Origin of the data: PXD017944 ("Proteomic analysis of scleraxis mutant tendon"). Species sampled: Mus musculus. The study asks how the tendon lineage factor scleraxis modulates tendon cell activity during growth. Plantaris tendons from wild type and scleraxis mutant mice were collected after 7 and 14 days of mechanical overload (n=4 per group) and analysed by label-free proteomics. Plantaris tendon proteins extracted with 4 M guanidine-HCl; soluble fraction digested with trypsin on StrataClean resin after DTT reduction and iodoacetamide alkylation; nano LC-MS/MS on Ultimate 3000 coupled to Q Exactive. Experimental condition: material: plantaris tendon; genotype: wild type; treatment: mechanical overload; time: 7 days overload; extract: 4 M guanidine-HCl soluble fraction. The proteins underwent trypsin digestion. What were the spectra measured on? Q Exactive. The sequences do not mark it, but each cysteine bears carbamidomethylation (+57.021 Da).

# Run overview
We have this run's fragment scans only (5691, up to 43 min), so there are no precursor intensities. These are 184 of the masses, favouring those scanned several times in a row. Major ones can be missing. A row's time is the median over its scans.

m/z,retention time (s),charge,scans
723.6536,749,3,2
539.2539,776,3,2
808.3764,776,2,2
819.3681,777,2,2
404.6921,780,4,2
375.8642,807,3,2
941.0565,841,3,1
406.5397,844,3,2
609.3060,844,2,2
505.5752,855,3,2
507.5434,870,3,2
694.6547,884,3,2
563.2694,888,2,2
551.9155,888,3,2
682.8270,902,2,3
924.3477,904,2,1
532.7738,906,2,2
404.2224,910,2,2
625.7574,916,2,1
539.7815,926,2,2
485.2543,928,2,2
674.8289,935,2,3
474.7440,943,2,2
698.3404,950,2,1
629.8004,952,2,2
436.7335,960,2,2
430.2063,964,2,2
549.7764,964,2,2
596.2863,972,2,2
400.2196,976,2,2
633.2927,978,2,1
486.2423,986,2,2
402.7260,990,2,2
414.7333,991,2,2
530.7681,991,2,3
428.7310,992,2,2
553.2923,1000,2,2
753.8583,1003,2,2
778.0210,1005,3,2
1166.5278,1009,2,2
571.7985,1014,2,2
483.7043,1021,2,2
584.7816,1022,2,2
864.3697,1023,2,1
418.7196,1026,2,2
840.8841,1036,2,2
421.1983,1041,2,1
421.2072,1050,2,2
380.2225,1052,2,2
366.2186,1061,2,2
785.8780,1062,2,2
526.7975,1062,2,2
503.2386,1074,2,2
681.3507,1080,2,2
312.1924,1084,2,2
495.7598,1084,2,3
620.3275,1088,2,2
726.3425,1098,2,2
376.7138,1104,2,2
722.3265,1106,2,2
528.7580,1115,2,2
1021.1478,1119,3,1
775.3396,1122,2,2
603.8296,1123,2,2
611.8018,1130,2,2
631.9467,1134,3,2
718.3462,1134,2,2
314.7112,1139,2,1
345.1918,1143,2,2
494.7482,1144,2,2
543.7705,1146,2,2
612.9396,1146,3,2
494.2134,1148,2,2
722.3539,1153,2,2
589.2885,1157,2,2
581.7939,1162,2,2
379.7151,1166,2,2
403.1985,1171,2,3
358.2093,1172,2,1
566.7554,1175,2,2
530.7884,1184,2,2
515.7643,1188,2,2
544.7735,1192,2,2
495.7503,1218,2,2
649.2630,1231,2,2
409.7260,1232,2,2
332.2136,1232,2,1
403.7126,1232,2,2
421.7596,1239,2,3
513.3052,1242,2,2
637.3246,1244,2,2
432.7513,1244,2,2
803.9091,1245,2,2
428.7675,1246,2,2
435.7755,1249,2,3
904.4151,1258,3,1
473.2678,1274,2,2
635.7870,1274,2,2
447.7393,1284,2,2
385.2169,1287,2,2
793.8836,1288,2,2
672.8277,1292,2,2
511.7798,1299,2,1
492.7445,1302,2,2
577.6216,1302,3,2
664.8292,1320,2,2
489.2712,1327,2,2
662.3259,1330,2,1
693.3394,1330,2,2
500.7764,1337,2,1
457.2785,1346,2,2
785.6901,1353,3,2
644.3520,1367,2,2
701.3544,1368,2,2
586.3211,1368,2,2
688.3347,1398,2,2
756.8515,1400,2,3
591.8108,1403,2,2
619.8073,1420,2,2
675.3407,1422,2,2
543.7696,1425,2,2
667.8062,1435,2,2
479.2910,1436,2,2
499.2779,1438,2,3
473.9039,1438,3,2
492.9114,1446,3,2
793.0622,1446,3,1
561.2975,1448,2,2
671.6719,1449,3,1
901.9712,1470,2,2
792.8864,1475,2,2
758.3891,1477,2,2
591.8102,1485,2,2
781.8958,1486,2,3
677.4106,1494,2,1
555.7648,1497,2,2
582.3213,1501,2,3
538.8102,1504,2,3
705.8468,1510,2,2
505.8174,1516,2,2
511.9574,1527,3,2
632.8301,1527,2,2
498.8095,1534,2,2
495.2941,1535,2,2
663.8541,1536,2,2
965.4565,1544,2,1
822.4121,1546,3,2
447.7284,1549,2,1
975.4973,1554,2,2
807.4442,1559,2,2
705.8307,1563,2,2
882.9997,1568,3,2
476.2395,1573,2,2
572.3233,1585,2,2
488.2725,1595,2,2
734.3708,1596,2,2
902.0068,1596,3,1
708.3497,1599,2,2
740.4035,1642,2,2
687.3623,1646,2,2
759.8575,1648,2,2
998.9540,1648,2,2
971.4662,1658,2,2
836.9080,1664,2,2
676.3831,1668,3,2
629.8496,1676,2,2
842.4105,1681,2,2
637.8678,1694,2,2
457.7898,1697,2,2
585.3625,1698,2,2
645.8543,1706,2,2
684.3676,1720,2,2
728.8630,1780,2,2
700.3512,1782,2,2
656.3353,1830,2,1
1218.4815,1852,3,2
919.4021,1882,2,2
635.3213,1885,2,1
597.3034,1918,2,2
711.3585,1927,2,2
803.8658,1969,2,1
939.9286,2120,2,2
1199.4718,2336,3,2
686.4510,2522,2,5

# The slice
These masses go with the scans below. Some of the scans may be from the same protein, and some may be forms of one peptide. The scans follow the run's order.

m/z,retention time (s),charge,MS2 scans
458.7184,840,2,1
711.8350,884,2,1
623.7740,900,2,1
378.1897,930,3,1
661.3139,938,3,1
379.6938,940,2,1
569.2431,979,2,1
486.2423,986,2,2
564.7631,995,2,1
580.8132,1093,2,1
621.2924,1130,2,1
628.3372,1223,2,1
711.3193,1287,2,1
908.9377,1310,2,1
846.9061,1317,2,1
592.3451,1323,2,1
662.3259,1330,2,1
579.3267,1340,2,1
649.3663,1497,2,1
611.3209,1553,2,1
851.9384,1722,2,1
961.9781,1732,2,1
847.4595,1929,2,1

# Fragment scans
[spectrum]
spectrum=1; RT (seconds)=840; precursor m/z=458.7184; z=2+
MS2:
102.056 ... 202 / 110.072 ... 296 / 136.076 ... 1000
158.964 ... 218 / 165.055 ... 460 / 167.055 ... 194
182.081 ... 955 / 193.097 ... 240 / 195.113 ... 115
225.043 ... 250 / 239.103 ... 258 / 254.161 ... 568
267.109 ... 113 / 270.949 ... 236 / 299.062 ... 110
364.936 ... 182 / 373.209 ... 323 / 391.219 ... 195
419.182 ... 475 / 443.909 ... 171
Leading candidate: RPHETGGY (probable, 90%)
Source protein: Fibronectin (Fn1, P11276)
Marked peaks: Imm-E (102.056) | Imm-H (110.072) | Imm-Y (136.076) | y1 (182.081) | y2 (239.103) | b2 (254.161) | int(HE) (267.109) | b3-H2O (373.209) | b3 (391.219)

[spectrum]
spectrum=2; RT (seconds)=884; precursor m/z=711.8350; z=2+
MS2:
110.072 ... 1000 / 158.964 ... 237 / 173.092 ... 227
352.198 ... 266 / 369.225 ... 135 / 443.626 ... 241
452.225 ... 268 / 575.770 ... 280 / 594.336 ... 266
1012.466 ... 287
Leading candidate: TATHDDTSPGAPPR (probable, 90%)
Source protein: Tenascin XB (Tnxb, A0A5F8MPH8)
Marked peaks: Imm-H (110.072) | b2 (173.092) | y3-NH3 (352.198) | y3 (369.225) | y6 (594.336) | y10 (1012.466)

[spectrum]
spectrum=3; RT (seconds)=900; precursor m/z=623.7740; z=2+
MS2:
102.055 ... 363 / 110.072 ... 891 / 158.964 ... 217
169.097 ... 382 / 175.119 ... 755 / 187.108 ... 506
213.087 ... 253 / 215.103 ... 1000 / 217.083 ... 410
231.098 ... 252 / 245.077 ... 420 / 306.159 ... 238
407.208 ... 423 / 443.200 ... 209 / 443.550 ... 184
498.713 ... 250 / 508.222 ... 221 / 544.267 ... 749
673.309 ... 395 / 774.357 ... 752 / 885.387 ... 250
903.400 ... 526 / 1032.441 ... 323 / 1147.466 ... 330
Leading candidate: VDEETEHTMR (confident, 99%)
Source protein: Collagen alpha-1(XII) chain (Col12a1, Q60847)
Marked peaks: Imm-E (102.055) | Imm-H (110.072) | y1 (175.119) | a2 (187.108) | int(ET-H2O) (213.087) | b2 (215.103) | int(DE-CO) (217.083) | int(ET) (231.098) | int(DE) (245.077) | y2 (306.159) | y3 (407.208) | y7-H2O++ (443.200) | y4 (544.267) | y5 (673.309) | y6 (774.357) | y7-H2O (885.387) | y7 (903.400) | y8 (1032.441) | y9 (1147.466)

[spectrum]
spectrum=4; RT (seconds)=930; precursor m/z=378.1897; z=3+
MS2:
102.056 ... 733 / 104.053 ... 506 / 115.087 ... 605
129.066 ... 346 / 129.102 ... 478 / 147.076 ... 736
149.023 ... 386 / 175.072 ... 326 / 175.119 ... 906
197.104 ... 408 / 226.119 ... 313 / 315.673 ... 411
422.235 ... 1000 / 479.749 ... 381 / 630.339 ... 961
Leading candidate: SSDGRPQVMR (probable, 90%)
Source protein: Tenascin XB (Tnxb, A0A5F8MPH8)
Marked peaks: Imm-M (104.053) | a2 (147.076) | b2 (175.072) | y1 (175.119) | int(PQ) (226.119) | y5++ (315.673) | y7++ (422.235) | y8++ (479.749) | y5 (630.339)

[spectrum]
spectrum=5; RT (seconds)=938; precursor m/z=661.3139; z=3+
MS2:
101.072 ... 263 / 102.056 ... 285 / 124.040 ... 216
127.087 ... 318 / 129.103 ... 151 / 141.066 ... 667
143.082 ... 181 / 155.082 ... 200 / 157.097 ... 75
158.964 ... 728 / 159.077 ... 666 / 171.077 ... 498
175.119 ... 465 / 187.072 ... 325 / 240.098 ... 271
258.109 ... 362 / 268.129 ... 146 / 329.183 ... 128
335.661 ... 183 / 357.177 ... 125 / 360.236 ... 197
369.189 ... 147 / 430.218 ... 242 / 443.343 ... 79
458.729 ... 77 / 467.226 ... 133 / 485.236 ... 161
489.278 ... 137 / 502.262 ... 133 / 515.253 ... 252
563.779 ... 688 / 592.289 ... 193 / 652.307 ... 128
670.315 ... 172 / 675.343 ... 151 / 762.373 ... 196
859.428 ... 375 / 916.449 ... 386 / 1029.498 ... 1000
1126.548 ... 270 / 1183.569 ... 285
Leading candidate: GEP(ox)GSVGAQGPP(ox)GPSGEEGKR (likely, 65%)
Source protein: Collagen alpha-2(I) chain (Col1a2, Q01149), if the peptide is right
Marked peaks: Imm-Q (101.072) | Imm-E (102.056) | int(GP-CO) (127.087) | int(VG-CO) (129.103) | int(P(ox)G-CO) (143.082) | int(GP) (155.082) | int(VG) (157.097) | a2 (159.077) | int(P(ox)G) (171.077) | y1 (175.119) | b2 (187.072) | int(P(ox)GS-H2O) (240.098) | int(P(ox)GS) (258.109) | int(GPP(ox)) (268.129) | int(P(ox)GSV) (357.177) | y3 (360.236) | y8++ (430.218) | y9++ (458.729) | int(P(ox)GSVGA) (485.236) | y4 (489.278) | y10++ (515.253) | y11++ (563.779) | y12++ (592.289) | y6 (675.343) | y7 (762.373) | y8 (859.428) | y9 (916.449) | y10 (1029.498) | y11 (1126.548) | y12 (1183.569)

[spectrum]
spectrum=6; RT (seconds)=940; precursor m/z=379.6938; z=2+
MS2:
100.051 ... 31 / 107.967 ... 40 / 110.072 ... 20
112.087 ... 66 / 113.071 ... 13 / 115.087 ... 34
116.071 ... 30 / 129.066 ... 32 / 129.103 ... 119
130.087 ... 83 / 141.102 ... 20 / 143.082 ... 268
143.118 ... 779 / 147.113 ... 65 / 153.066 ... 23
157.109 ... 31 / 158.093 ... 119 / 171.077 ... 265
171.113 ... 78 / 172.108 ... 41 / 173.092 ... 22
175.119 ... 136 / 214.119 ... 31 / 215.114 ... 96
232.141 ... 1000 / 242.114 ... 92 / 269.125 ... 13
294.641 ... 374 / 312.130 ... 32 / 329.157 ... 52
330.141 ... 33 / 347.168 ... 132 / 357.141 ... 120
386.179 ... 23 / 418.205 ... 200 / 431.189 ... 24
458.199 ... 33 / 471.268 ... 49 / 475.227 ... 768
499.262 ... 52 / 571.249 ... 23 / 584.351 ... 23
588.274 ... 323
Leading candidate: no peptide assigned

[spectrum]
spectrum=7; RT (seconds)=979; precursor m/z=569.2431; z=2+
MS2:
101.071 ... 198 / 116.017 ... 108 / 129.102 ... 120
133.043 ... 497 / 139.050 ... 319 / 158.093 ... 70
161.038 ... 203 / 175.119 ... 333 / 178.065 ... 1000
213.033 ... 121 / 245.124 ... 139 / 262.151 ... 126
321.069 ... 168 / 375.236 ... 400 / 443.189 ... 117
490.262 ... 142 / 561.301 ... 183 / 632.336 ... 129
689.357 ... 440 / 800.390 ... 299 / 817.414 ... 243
Leading candidate: CCQGAADLSR (confident, 99%)
Source protein: Tenascin-N (Tnn, Q80Z71)
Marked peaks: Imm-Q (101.071) | a1 (133.043) | y1-NH3 (158.093) | y1 (175.119) | y2-NH3 (245.124) | y2 (262.151) | b2 (321.069) | y3 (375.236) | y4 (490.262) | y5 (561.301) | y6 (632.336) | y7 (689.357) | y8-NH3 (800.390) | y8 (817.414)

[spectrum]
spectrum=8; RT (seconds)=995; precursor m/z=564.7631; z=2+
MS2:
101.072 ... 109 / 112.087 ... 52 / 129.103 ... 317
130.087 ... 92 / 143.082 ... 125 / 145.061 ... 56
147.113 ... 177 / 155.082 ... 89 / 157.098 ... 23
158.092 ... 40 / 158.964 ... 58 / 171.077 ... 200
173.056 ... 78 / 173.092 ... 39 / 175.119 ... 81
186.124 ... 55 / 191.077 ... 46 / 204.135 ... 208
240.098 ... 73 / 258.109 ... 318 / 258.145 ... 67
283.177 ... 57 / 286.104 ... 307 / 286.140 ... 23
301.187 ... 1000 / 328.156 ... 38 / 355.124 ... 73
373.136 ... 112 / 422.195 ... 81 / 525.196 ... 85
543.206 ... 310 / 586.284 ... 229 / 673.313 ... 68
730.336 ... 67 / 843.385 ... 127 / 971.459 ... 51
Leading candidate: DGIP(ox)GSP(ox)GDPGK (likely, 75%)
Source protein: Collagen alpha-3(VI) chain (Col6a3, E9PWQ3), if the peptide is right
Marked peaks: y1-H2O (129.103) | y1-NH3 (130.087) | int(P(ox)G-CO) (143.082) | a2 (145.061) | y1 (147.113) | int(PG) (155.082) | int(P(ox)G) (171.077) | b2 (173.056) | y2-H2O (186.124) | y2 (204.135) | int(P(ox)GS-H2O) (240.098) | int(P(ox)GS) (258.109) | a3 (258.145) | y3-H2O (283.177) | int(P(ox)GD) (286.104) | b3 (286.140) | y3 (301.187) | y7-H2O++ (328.156) | int(SP(ox)GD) (373.136) | y9++ (422.195) | int(P(ox)GSP(ox)GD) (543.206) | y6 (586.284) | y7 (673.313) | y8 (730.336) | y9 (843.385)

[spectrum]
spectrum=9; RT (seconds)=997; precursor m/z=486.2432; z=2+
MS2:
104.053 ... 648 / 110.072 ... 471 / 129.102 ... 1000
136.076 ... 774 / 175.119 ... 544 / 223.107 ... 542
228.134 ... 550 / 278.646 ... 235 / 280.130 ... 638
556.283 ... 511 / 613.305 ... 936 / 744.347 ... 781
Leading candidate: AGVMGPP(ox)GNR (unlikely, 35%)
Source protein: Collagen alpha-2(I) chain (Col1a2, Q01149), if the peptide is right
Marked peaks: Imm-M (104.053) | y1 (175.119) | b3 (228.134) | y5++ (278.646) | y5 (556.283) | y6 (613.305) | y7 (744.347)

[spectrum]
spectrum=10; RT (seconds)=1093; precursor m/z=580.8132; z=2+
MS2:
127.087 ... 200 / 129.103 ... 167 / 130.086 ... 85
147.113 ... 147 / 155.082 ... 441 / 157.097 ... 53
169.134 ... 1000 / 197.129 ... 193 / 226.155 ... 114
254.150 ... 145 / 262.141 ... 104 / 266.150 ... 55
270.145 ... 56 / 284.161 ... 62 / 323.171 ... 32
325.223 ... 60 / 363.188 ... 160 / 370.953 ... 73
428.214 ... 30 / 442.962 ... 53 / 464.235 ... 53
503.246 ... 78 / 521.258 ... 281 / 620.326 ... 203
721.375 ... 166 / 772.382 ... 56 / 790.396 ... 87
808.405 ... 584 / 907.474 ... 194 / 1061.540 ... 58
Leading candidate: VGPVSTVGTTDK (confident, 99%)
Source protein: Tenascin XB (Tnxb, A0A5F8MPH8)
Marked peaks: int(GP-CO) (127.087) | a2 (129.103) | y1-NH3 (130.086) | y1 (147.113) | int(GP) (155.082) | b2 (157.097) | int(PV-CO) (169.134) | int(PV) (197.129) | a3 (226.155) | b3 (254.150) | y2 (262.141) | int(PVS-H2O) (266.150) | int(PVS) (284.161) | y3 (363.188) | y4 (464.235) | y5-H2O (503.246) | y5 (521.258) | y6 (620.326) | y7 (721.375) | y8-H2O (790.396) | y8 (808.405) | y9 (907.474) | y11 (1061.540)

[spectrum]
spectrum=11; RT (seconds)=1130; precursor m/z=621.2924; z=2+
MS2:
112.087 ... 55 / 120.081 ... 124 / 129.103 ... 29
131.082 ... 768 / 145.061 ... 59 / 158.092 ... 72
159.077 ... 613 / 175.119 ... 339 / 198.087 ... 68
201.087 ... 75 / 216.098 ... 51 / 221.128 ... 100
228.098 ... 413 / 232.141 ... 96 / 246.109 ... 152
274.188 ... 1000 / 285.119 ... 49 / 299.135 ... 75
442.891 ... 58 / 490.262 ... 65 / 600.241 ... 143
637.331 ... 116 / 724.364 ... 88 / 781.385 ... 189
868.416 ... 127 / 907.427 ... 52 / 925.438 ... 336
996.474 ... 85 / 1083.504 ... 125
Leading candidate: SASAGSGSFTDVR (confident, 99%)
Source protein: Fibronectin (Fn1, P11276)
Marked peaks: Imm-R-NH3 (112.087) | Imm-F (120.081) | a2 (131.082) | int(GS) (145.061) | y1-NH3 (158.092) | b2 (159.077) | y1 (175.119) | int(SAG-H2O) (198.087) | int(SAG) (216.098) | b3-H2O (228.098) | b3 (246.109) | y2 (274.188) | b4-H2O (299.135) | y4 (490.262) | y5 (637.331) | y6 (724.364) | y7 (781.385) | y8 (868.416) | y9-H2O (907.427) | y9 (925.438) | y10 (996.474) | y11 (1083.504)

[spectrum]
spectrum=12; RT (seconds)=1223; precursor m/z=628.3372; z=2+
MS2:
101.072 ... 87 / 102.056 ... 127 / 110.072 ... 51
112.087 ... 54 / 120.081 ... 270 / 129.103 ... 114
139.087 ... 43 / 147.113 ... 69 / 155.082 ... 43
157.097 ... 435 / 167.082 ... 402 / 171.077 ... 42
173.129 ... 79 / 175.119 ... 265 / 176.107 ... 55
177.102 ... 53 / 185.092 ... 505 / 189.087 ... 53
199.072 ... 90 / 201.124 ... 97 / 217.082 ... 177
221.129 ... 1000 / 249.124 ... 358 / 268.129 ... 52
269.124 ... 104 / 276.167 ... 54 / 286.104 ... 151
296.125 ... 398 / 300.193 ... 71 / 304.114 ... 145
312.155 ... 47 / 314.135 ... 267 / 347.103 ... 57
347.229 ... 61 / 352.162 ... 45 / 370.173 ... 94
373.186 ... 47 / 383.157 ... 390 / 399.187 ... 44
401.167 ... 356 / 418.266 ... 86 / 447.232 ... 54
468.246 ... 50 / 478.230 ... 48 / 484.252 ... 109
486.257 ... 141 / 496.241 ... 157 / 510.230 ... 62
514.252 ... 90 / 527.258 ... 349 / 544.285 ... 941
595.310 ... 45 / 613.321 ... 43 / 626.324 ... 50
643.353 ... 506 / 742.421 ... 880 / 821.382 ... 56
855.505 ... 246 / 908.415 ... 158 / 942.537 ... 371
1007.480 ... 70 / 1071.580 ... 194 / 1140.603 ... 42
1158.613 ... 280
Leading candidate: PSESIVVPGNTR (confident, 99%)
Source protein: Collagen alpha-1(XII) chain (Col12a1, Q60847)
Marked peaks: Imm-E (102.056) | Imm-R-NH3 (112.087) | int(PG) (155.082) | a2 (157.097) | b2-H2O (167.082) | int(SI-CO) (173.129) | y1 (175.119) | b2 (185.092) | int(SE-CO) (189.087) | int(SE-H2O) (199.072) | int(SI) (201.124) | int(SE) (217.082) | int(PGN) (269.124) | y2 (276.167) | int(SES-H2O) (286.104) | b3-H2O (296.125) | int(SIV) (300.193) | int(SES) (304.114) | b3 (314.135) | int(PGNT) (370.173) | y3-NH3 (373.186) | b4-H2O (383.157) | b4 (401.167) | y4 (447.232) | a5 (486.257) | b5-H2O (496.241) | b5 (514.252) | y5-NH3 (527.258) | y5 (544.285) | b6-H2O (595.310) | b6 (613.321) | y6-NH3 (626.324) | y6 (643.353) | y7 (742.421) | y8 (855.505) | y9 (942.537) | y10 (1071.580) | y11-H2O (1140.603) | y11 (1158.613)

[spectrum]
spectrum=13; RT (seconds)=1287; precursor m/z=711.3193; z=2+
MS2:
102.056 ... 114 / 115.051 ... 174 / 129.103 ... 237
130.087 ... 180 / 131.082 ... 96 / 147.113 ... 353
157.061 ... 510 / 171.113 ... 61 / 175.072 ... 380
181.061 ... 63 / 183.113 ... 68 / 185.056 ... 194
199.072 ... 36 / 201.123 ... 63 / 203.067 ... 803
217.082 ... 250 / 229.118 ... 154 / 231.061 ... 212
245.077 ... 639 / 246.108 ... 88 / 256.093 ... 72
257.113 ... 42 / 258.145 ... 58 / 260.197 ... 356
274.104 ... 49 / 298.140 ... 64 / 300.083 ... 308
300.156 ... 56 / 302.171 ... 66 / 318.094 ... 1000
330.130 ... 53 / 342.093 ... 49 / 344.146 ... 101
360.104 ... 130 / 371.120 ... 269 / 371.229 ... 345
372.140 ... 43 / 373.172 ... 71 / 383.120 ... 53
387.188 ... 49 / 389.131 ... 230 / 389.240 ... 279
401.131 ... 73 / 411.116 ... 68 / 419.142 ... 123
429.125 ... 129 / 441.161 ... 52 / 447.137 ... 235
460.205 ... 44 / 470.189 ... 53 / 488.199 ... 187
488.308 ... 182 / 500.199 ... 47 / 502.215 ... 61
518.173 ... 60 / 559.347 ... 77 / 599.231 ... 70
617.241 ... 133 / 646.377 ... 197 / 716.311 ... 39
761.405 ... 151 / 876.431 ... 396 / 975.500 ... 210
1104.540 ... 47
Leading candidate: SDDEVDDSAVELK (confident, 99%)
Source protein: Collagen alpha-3(VI) chain (Col6a3, E9PWQ3)
Marked peaks: Imm-E (102.056) | y1-H2O (129.103) | y1-NH3 (130.087) | y1 (147.113) | int(AV) (171.113) | a2 (175.072) | b2-H2O (185.056) | int(EV-CO) (201.123) | b2 (203.067) | int(DE-CO) (217.082) | int(EV) (229.118) | int(DD) (231.061) | int(DE) (245.077) | int(DSA-H2O) (256.093) | int(SAV) (258.145) | y2 (260.197) | int(DSA) (274.104) | b3-H2O (300.083) | int(AVE) (300.156) | b3 (318.094) | int(VDD) (330.130) | int(DDE-H2O) (342.093) | int(DEV) (344.146) | int(DDE) (360.104) | y3-H2O (371.229) | int(DSAV) (373.172) | int(SAVE) (387.188) | int(DDSA) (389.131) | y3 (389.240) | a4 (419.142) | b4-H2O (429.125) | b4 (447.137) | y4 (488.308) | y5 (559.347) | y6 (646.377) | y7 (761.405) | y8 (876.431) | y9 (975.500) | y10 (1104.540)

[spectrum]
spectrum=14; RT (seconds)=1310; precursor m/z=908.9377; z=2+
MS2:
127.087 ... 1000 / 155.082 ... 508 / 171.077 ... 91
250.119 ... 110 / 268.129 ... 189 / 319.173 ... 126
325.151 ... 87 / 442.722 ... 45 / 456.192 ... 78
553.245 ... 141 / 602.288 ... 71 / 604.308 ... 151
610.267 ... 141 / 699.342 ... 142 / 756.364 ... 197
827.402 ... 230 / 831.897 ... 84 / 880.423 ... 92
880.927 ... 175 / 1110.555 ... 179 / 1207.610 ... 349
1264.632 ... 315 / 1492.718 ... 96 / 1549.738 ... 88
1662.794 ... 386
Leading candidate: unknown

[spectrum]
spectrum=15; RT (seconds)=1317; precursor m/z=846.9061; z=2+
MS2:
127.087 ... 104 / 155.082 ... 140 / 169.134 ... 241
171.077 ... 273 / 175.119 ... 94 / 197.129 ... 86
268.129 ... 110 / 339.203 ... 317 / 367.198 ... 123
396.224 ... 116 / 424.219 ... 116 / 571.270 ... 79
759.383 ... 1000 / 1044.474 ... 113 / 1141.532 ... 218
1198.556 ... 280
Leading candidate: GAP(ox)GPVGPP(ox)GDPGLMGER (unlikely, 35%)
Source protein: Collagen alpha-1(VI) chain (Col6a1, Q04857), if the peptide is right
Marked peaks: int(GP-CO) (127.087) | int(GP) (155.082) | int(PV-CO) (169.134) | int(P(ox)G) (171.077) | y1 (175.119) | int(PV) (197.129) | int(P(ox)GP) (268.129) | int(P(ox)GPV) (367.198) | int(P(ox)GPVG) (424.219) | y11++ (571.270) | y7 (759.383) | y10 (1044.474) | y11 (1141.532) | y12 (1198.556)

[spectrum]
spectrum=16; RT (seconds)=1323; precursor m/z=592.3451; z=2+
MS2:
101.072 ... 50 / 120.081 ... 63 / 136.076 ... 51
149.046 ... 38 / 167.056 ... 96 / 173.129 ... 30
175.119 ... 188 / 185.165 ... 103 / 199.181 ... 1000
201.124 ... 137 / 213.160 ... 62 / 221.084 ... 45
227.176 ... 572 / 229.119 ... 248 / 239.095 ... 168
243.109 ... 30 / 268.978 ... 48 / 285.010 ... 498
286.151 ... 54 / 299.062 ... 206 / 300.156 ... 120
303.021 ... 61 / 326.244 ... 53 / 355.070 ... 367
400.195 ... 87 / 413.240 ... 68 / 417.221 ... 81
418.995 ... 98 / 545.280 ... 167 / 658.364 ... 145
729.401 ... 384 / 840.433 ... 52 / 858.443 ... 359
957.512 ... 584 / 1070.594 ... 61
Leading candidate: IIVEALQNQR (confident, 99%)
Source protein: Fibronectin (Fn1, P11276)
Marked peaks: Imm-Q (101.072) | y1 (175.119) | int(IV-CO) (185.165) | a2 (199.181) | int(VE-CO) (201.124) | int(IV) (213.160) | b2 (227.176) | int(VE) (229.119) | int(QN) (243.109) | y2-NH3 (286.151) | int(VEA) (300.156) | b3 (326.244) | y3-NH3 (400.195) | int(IVEA) (413.240) | y3 (417.221) | y4 (545.280) | y5 (658.364) | y6 (729.401) | y7-H2O (840.433) | y7 (858.443) | y8 (957.512) | y9 (1070.594)

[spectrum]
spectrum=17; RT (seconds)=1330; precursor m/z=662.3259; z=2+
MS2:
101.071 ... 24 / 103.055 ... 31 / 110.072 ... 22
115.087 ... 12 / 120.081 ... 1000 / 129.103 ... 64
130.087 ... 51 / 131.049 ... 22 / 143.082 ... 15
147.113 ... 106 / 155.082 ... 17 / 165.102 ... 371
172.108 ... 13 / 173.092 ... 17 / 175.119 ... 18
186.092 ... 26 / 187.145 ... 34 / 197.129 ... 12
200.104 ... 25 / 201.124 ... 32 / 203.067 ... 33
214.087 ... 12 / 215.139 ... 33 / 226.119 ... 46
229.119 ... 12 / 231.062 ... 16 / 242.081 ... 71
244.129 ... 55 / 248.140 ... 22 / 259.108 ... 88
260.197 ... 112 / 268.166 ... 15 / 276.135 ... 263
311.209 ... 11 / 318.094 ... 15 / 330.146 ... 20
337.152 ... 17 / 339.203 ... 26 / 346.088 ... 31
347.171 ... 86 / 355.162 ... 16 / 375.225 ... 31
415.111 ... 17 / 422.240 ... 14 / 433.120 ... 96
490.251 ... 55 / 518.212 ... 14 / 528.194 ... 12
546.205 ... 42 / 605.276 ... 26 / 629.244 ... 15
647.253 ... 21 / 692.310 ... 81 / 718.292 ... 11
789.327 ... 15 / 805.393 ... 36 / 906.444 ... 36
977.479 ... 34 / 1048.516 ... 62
Leading candidate: no confident match

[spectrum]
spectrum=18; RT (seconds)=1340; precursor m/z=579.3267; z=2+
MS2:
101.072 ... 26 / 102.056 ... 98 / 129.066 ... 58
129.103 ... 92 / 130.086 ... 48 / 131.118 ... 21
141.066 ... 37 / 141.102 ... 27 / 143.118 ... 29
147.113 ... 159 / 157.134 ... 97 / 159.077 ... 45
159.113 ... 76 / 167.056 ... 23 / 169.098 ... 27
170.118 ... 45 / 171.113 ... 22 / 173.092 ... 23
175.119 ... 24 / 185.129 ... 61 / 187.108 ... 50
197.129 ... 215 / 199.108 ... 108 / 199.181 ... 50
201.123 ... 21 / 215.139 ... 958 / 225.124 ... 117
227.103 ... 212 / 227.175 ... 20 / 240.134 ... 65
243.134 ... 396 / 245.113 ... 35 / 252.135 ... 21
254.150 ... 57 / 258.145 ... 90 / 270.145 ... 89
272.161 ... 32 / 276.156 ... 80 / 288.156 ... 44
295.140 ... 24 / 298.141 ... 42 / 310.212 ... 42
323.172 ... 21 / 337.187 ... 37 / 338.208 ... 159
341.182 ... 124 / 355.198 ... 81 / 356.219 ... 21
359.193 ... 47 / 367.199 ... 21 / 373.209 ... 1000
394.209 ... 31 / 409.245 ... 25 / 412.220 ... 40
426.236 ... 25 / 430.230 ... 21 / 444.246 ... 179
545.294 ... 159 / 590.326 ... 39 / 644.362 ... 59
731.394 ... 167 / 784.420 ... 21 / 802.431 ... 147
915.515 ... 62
Leading candidate: ELLASVTAPEK (confident, 99%)
Source protein: Pigment epithelium-derived factor (Serpinf1, P97298)
Marked peaks: a1 (102.056) | y1-H2O (129.103) | y1-NH3 (130.086) | int(AS-H2O) (141.066) | int(AP-CO) (141.102) | y1 (147.113) | int(LA-CO) (157.134) | int(AS) (159.077) | int(SV-CO) (159.113) | int(AP) (169.098) | int(TA) (173.092) | int(LA) (185.129) | int(SV) (187.108) | int(PE-CO) (199.108) | int(LL-CO) (199.181) | int(VT) (201.123) | a2 (215.139) | b2-H2O (225.124) | int(PE) (227.103) | int(LL) (227.175) | b2 (243.134) | int(TAP-H2O) (252.135) | int(LAS-H2O) (254.150) | y2-H2O (258.145) | int(TAP) (270.145) | int(LAS) (272.161) | y2 (276.156) | int(SVT) (288.156) | int(APE) (298.141) | b3-H2O (338.208) | y3-H2O (355.198) | b3 (356.219) | int(ASVT) (359.193) | y3 (373.209) | b4-H2O (409.245) | y4-H2O (426.236) | y4 (444.246) | y5 (545.294) | y6 (644.362) | y7 (731.394) | y8-H2O (784.420) | y8 (802.431) | y9 (915.515)

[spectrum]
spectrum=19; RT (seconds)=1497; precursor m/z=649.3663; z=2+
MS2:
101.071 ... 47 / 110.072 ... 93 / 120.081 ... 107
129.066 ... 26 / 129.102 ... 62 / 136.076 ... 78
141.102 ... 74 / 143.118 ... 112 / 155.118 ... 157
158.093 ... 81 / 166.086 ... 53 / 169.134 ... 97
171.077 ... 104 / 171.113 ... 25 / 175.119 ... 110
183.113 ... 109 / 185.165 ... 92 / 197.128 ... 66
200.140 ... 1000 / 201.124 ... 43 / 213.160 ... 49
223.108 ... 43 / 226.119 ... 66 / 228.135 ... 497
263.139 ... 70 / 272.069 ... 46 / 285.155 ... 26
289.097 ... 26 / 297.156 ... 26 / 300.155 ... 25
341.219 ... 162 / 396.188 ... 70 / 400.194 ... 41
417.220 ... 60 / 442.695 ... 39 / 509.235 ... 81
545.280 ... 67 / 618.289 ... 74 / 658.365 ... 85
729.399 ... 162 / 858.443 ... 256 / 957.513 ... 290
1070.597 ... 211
Compared with scan 16, the neutral mass is about 114.04 Da heavier. Shared peaks include scan 16's y1, y3, y4, y5, y6, y7, y8 and y9. Moved by the same mass: that scan's b2 to 341.219 (b3 here).
Leading candidate: NIIVEALQNQR (confident, 99%)
Source protein: Fibronectin (Fn1, P11276)
Marked peaks: Imm-Q (101.071) | y1-NH3 (158.093) | y1 (175.119) | int(IV-CO) (185.165) | a2 (200.140) | int(IV) (213.160) | b2 (228.135) | int(VEA) (300.155) | b3 (341.219) | y3-NH3 (400.194) | y3 (417.220) | y4 (545.280) | y5 (658.365) | y6 (729.399) | y7 (858.443) | y8 (957.513) | y9 (1070.597)

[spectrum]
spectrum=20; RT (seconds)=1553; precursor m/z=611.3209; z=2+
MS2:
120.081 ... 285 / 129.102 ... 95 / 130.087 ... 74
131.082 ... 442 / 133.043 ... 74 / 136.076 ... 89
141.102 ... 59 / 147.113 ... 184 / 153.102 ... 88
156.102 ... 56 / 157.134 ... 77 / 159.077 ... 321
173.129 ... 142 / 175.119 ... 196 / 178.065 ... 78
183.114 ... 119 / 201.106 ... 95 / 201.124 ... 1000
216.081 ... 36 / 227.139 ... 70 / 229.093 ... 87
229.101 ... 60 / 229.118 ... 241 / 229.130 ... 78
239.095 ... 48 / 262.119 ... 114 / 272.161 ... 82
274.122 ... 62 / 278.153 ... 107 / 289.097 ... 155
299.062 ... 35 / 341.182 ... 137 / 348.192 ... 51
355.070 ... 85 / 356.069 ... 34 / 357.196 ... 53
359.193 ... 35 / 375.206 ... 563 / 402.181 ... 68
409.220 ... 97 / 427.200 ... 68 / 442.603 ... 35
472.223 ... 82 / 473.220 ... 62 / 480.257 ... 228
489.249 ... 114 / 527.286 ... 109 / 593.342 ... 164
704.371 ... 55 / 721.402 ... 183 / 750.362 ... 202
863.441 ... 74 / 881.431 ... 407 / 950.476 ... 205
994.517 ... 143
Leading candidate: SAISLFNNPMK (confident, 99%)
Source protein: Asporin (Aspn, Q99MQ4)
Marked peaks: Imm-F (120.081) | y1-H2O (129.102) | y1-NH3 (130.087) | a2 (131.082) | y1 (147.113) | b2 (159.077) | b3 (272.161) | y2 (278.153) | b4-H2O (341.182) | int(SLF) (348.192) | y3-H2O (357.196) | b4 (359.193) | y3 (375.206) | y4-NH3 (472.223) | y4 (489.249) | y6 (750.362) | y7 (863.441) | y8 (950.476)

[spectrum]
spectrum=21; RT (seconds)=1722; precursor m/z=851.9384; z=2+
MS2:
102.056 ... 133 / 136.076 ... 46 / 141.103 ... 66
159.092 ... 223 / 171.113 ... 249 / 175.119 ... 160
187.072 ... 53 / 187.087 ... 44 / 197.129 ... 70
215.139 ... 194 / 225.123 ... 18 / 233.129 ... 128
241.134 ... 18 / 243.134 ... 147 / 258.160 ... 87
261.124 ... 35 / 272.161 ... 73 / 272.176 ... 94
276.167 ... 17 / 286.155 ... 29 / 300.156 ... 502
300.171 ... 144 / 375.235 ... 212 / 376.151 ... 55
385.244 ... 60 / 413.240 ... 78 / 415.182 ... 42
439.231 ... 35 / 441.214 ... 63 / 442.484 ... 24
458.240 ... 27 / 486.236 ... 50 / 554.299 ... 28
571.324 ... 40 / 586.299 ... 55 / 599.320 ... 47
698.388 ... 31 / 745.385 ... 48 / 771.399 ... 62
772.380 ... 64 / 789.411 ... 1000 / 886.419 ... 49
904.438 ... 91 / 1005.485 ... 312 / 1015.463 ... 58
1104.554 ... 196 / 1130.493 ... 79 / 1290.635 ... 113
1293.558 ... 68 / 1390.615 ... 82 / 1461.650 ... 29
Leading candidate: LGELWVTDPTTDSLR (confident, 99%)
Source protein: Tenascin XB (Tnxb, A0A5F8MPH8)
Marked peaks: Imm-E (102.056) | Imm-W (159.092) | b2 (171.113) | y1 (175.119) | int(GE) (187.072) | int(EL-CO) (215.139) | int(EL-H2O) (225.123) | int(EL) (243.134) | int(WV-CO) (258.160) | a3 (272.161) | int(LW-CO) (272.176) | int(WV) (286.155) | b3 (300.156) | int(LW) (300.171) | y3 (375.235) | a4 (385.244) | b4 (413.240) | int(TDPT) (415.182) | int(GELW) (486.236) | a5 (571.324) | b5 (599.320) | b6 (698.388) | y7-H2O (771.399) | y7-NH3 (772.380) | y7 (789.411) | y8-H2O (886.419) | y8 (904.438) | y9 (1005.485) | y10 (1104.554) | y11 (1290.635)

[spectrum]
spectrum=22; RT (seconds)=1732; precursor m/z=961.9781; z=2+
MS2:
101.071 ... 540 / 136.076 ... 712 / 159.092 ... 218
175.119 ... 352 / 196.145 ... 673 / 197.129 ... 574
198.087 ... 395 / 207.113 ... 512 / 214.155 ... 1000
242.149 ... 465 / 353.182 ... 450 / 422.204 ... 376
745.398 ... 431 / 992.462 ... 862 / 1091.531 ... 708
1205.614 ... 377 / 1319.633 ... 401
Leading candidate: QIQSFDIVCSPVWTSR (probable, 90%)
Source protein: Collagen alpha-1(XII) chain (Col12a1, Q60847)
Marked peaks: a1 (101.071) | Imm-W (159.092) | y1 (175.119) | int(PV) (197.129) | a2 (214.155) | b2 (242.149) | b3-NH3 (353.182) | y6 (745.398) | y8 (992.462) | b9 (1091.531) | y11 (1319.633)

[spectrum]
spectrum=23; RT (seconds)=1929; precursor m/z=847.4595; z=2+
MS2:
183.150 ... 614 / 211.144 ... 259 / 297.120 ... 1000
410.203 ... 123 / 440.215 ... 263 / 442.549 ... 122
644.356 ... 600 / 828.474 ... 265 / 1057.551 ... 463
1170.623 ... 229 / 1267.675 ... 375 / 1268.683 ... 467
Leading candidate: QGQIPLGGDLAPQMLR (probable, 90%)
Source protein: Cartilage oligomeric matrix protein (Comp, Q9R0G6)
Marked peaks: int(IP-CO) (183.150) | int(IP) (211.144) | b3-NH3 (297.120) | b4-NH3 (410.203) | int(PLGGD) (440.215) | y5 (644.356) | y7 (828.474) | y10 (1057.551) | y11 (1170.623) | y12 (1267.675) | y12 isotope (1268.683)

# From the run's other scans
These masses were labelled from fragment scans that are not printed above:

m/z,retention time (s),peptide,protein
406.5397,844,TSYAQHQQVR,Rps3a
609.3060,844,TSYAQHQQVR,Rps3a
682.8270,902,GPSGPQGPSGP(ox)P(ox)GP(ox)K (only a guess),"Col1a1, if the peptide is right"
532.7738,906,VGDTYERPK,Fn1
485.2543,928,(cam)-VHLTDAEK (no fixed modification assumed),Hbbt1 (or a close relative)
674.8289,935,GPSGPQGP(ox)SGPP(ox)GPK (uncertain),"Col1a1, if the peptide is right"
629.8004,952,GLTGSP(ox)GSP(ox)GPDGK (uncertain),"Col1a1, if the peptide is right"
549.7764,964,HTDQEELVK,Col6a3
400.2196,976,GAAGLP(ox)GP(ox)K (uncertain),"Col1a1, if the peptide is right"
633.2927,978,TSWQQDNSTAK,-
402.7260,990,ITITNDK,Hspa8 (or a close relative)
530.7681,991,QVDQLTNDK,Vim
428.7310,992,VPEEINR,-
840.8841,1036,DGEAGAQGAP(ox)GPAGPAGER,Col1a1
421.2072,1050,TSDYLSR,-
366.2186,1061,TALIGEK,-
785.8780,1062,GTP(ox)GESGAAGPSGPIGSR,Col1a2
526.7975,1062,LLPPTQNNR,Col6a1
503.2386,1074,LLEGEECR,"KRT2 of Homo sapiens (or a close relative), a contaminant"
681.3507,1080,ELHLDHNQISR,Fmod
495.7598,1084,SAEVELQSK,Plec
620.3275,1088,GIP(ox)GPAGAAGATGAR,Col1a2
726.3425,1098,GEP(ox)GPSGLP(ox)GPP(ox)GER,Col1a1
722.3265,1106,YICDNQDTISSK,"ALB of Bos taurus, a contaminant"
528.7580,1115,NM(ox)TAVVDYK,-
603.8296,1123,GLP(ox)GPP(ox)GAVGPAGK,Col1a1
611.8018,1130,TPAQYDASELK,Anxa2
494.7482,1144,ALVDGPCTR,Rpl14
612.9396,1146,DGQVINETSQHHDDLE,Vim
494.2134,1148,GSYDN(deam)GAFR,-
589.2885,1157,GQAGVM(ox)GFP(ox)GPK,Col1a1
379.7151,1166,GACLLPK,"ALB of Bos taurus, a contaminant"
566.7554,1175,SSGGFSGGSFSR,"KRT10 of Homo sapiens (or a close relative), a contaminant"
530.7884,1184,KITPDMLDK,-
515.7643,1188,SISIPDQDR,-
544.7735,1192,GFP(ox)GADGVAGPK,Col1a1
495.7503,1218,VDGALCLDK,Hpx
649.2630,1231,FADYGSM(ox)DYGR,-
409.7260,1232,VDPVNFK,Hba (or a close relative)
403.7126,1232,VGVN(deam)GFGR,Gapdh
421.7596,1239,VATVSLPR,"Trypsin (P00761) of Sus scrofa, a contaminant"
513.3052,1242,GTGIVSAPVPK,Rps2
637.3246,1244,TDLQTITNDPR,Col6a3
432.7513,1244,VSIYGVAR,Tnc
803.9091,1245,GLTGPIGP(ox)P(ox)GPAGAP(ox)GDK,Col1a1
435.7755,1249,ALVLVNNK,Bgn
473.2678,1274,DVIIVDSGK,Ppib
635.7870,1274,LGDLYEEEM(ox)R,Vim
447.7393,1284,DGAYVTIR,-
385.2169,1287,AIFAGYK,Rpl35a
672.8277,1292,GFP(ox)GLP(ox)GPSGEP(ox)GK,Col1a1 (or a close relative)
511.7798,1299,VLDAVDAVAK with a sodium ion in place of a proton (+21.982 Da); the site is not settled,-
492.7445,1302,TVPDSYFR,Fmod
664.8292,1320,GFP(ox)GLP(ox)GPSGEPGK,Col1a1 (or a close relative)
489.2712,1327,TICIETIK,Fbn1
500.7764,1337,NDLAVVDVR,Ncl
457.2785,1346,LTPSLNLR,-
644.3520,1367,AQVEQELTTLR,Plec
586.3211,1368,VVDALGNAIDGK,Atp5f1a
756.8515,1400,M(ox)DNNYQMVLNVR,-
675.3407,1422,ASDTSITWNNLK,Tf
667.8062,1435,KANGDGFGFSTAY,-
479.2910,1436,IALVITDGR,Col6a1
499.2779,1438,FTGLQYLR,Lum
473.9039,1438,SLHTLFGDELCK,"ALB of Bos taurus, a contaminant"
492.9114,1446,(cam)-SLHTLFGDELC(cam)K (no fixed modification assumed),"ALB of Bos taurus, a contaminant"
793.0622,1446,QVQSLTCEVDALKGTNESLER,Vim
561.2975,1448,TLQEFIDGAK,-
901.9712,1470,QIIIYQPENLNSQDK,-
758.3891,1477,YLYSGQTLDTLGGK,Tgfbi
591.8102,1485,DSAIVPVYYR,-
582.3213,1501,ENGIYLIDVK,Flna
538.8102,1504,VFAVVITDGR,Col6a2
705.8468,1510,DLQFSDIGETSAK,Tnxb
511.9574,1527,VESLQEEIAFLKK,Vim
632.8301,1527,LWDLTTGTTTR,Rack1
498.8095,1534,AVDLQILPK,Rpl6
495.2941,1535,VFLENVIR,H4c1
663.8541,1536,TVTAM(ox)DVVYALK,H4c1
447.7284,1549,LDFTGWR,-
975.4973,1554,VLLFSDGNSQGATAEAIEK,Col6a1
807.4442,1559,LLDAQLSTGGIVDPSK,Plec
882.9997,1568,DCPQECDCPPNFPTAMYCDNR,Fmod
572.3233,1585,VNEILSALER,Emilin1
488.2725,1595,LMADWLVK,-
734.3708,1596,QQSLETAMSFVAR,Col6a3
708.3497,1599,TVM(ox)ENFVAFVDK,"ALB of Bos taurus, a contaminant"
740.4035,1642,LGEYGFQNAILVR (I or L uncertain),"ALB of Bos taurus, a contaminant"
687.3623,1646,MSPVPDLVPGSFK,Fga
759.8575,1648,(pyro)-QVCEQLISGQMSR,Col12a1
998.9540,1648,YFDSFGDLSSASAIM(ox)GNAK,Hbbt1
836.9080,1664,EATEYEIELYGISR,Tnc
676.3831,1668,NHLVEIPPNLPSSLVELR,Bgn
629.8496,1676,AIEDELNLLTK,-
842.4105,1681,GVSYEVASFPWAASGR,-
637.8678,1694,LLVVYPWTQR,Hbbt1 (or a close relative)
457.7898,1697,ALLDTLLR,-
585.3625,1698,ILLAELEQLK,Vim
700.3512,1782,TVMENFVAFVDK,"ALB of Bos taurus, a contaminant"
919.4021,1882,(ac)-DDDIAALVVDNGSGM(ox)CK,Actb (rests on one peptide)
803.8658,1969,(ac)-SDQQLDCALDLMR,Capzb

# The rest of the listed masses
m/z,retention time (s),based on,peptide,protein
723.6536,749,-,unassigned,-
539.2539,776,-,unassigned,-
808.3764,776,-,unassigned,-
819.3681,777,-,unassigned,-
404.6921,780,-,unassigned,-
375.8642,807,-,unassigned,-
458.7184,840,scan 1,RPHETGGY,Fn1
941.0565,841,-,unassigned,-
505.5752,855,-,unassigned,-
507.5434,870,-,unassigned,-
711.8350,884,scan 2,TATHDDTSPGAPPR,Tnxb
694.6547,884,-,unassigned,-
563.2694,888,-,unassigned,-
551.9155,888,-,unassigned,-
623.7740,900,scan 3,VDEETEHTMR,Col12a1
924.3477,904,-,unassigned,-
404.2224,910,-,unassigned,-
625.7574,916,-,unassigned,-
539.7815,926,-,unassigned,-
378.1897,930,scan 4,SSDGRPQVMR,Tnxb
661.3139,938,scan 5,GEP(ox)GSVGAQGPP(ox)GPSGEEGKR (uncertain),"Col1a2, if the peptide is right"
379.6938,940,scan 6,unassigned,-
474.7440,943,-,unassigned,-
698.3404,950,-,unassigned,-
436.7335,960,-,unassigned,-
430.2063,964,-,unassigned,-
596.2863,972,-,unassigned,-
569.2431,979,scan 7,CCQGAADLSR,Tnn
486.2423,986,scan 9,AGVMGPP(ox)GNR (only a guess),"Col1a2, if the peptide is right"
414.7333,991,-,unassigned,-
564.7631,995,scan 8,DGIP(ox)GSP(ox)GDPGK (uncertain),"Col6a3, if the peptide is right"
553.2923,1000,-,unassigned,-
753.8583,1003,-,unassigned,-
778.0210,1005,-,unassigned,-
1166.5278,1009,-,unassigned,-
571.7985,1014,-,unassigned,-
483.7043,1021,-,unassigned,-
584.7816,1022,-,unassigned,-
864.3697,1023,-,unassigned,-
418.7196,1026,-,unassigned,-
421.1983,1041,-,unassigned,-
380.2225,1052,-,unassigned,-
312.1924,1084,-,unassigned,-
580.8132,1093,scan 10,VGPVSTVGTTDK,Tnxb
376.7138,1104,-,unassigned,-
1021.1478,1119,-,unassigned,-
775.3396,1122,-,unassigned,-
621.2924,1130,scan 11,SASAGSGSFTDVR,Fn1
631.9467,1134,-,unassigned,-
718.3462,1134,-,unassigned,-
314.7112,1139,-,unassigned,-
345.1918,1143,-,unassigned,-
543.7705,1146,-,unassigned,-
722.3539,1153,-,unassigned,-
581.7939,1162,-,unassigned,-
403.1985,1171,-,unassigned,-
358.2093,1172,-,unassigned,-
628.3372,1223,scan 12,PSESIVVPGNTR,Col12a1
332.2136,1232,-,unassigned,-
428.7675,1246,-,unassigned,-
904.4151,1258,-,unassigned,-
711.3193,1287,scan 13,SDDEVDDSAVELK,Col6a3
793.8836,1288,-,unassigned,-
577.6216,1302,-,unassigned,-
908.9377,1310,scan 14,unassigned,-
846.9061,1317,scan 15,GAP(ox)GPVGPP(ox)GDPGLMGER (only a guess),"Col6a1, if the peptide is right"
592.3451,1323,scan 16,IIVEALQNQR,Fn1
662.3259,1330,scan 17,unassigned,-
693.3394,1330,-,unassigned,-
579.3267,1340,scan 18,ELLASVTAPEK,Serpinf1
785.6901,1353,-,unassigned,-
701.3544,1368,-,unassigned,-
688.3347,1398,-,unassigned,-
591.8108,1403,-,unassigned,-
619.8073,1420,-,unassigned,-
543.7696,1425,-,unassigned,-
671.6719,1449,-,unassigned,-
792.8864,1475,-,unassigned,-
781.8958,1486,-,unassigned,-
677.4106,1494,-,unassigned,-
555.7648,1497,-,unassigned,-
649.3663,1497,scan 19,NIIVEALQNQR,Fn1
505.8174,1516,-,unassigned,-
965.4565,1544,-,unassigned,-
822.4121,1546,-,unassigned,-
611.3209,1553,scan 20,SAISLFNNPMK,Aspn
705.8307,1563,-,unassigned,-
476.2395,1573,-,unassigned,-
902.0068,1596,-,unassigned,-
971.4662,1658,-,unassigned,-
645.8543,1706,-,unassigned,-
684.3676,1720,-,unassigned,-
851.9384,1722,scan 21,LGELWVTDPTTDSLR,Tnxb
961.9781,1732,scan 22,QIQSFDIVCSPVWTSR,Col12a1
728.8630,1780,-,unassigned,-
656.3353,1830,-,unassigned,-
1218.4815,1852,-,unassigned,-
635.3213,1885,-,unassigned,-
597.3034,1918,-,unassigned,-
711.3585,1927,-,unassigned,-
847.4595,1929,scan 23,QGQIPLGGDLAPQMLR,Comp
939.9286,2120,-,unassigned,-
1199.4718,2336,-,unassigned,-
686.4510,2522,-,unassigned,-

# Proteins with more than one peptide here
- Scans 1, 11, 16 and 19: 4 peptides of Fibronectin (Fn1, P11276). These scans cover residues 157-164, 278-290 and 2259-2269 of its 2477 residues.
- Scans 2, 4, 10 and 21: 4 peptides of Tenascin XB (Tnxb, A0A5F8MPH8). These scans cover residues 1739-1748, 1780-1791 and 1986-2014 of its 4356 residues.
- Scans 3, 12 and 22: 3 peptides of Collagen alpha-1(XII) chain (Col12a1, Q60847). These scans cover residues 1004-1013, 1978-1989 and 2704-2719 of its 3120 residues.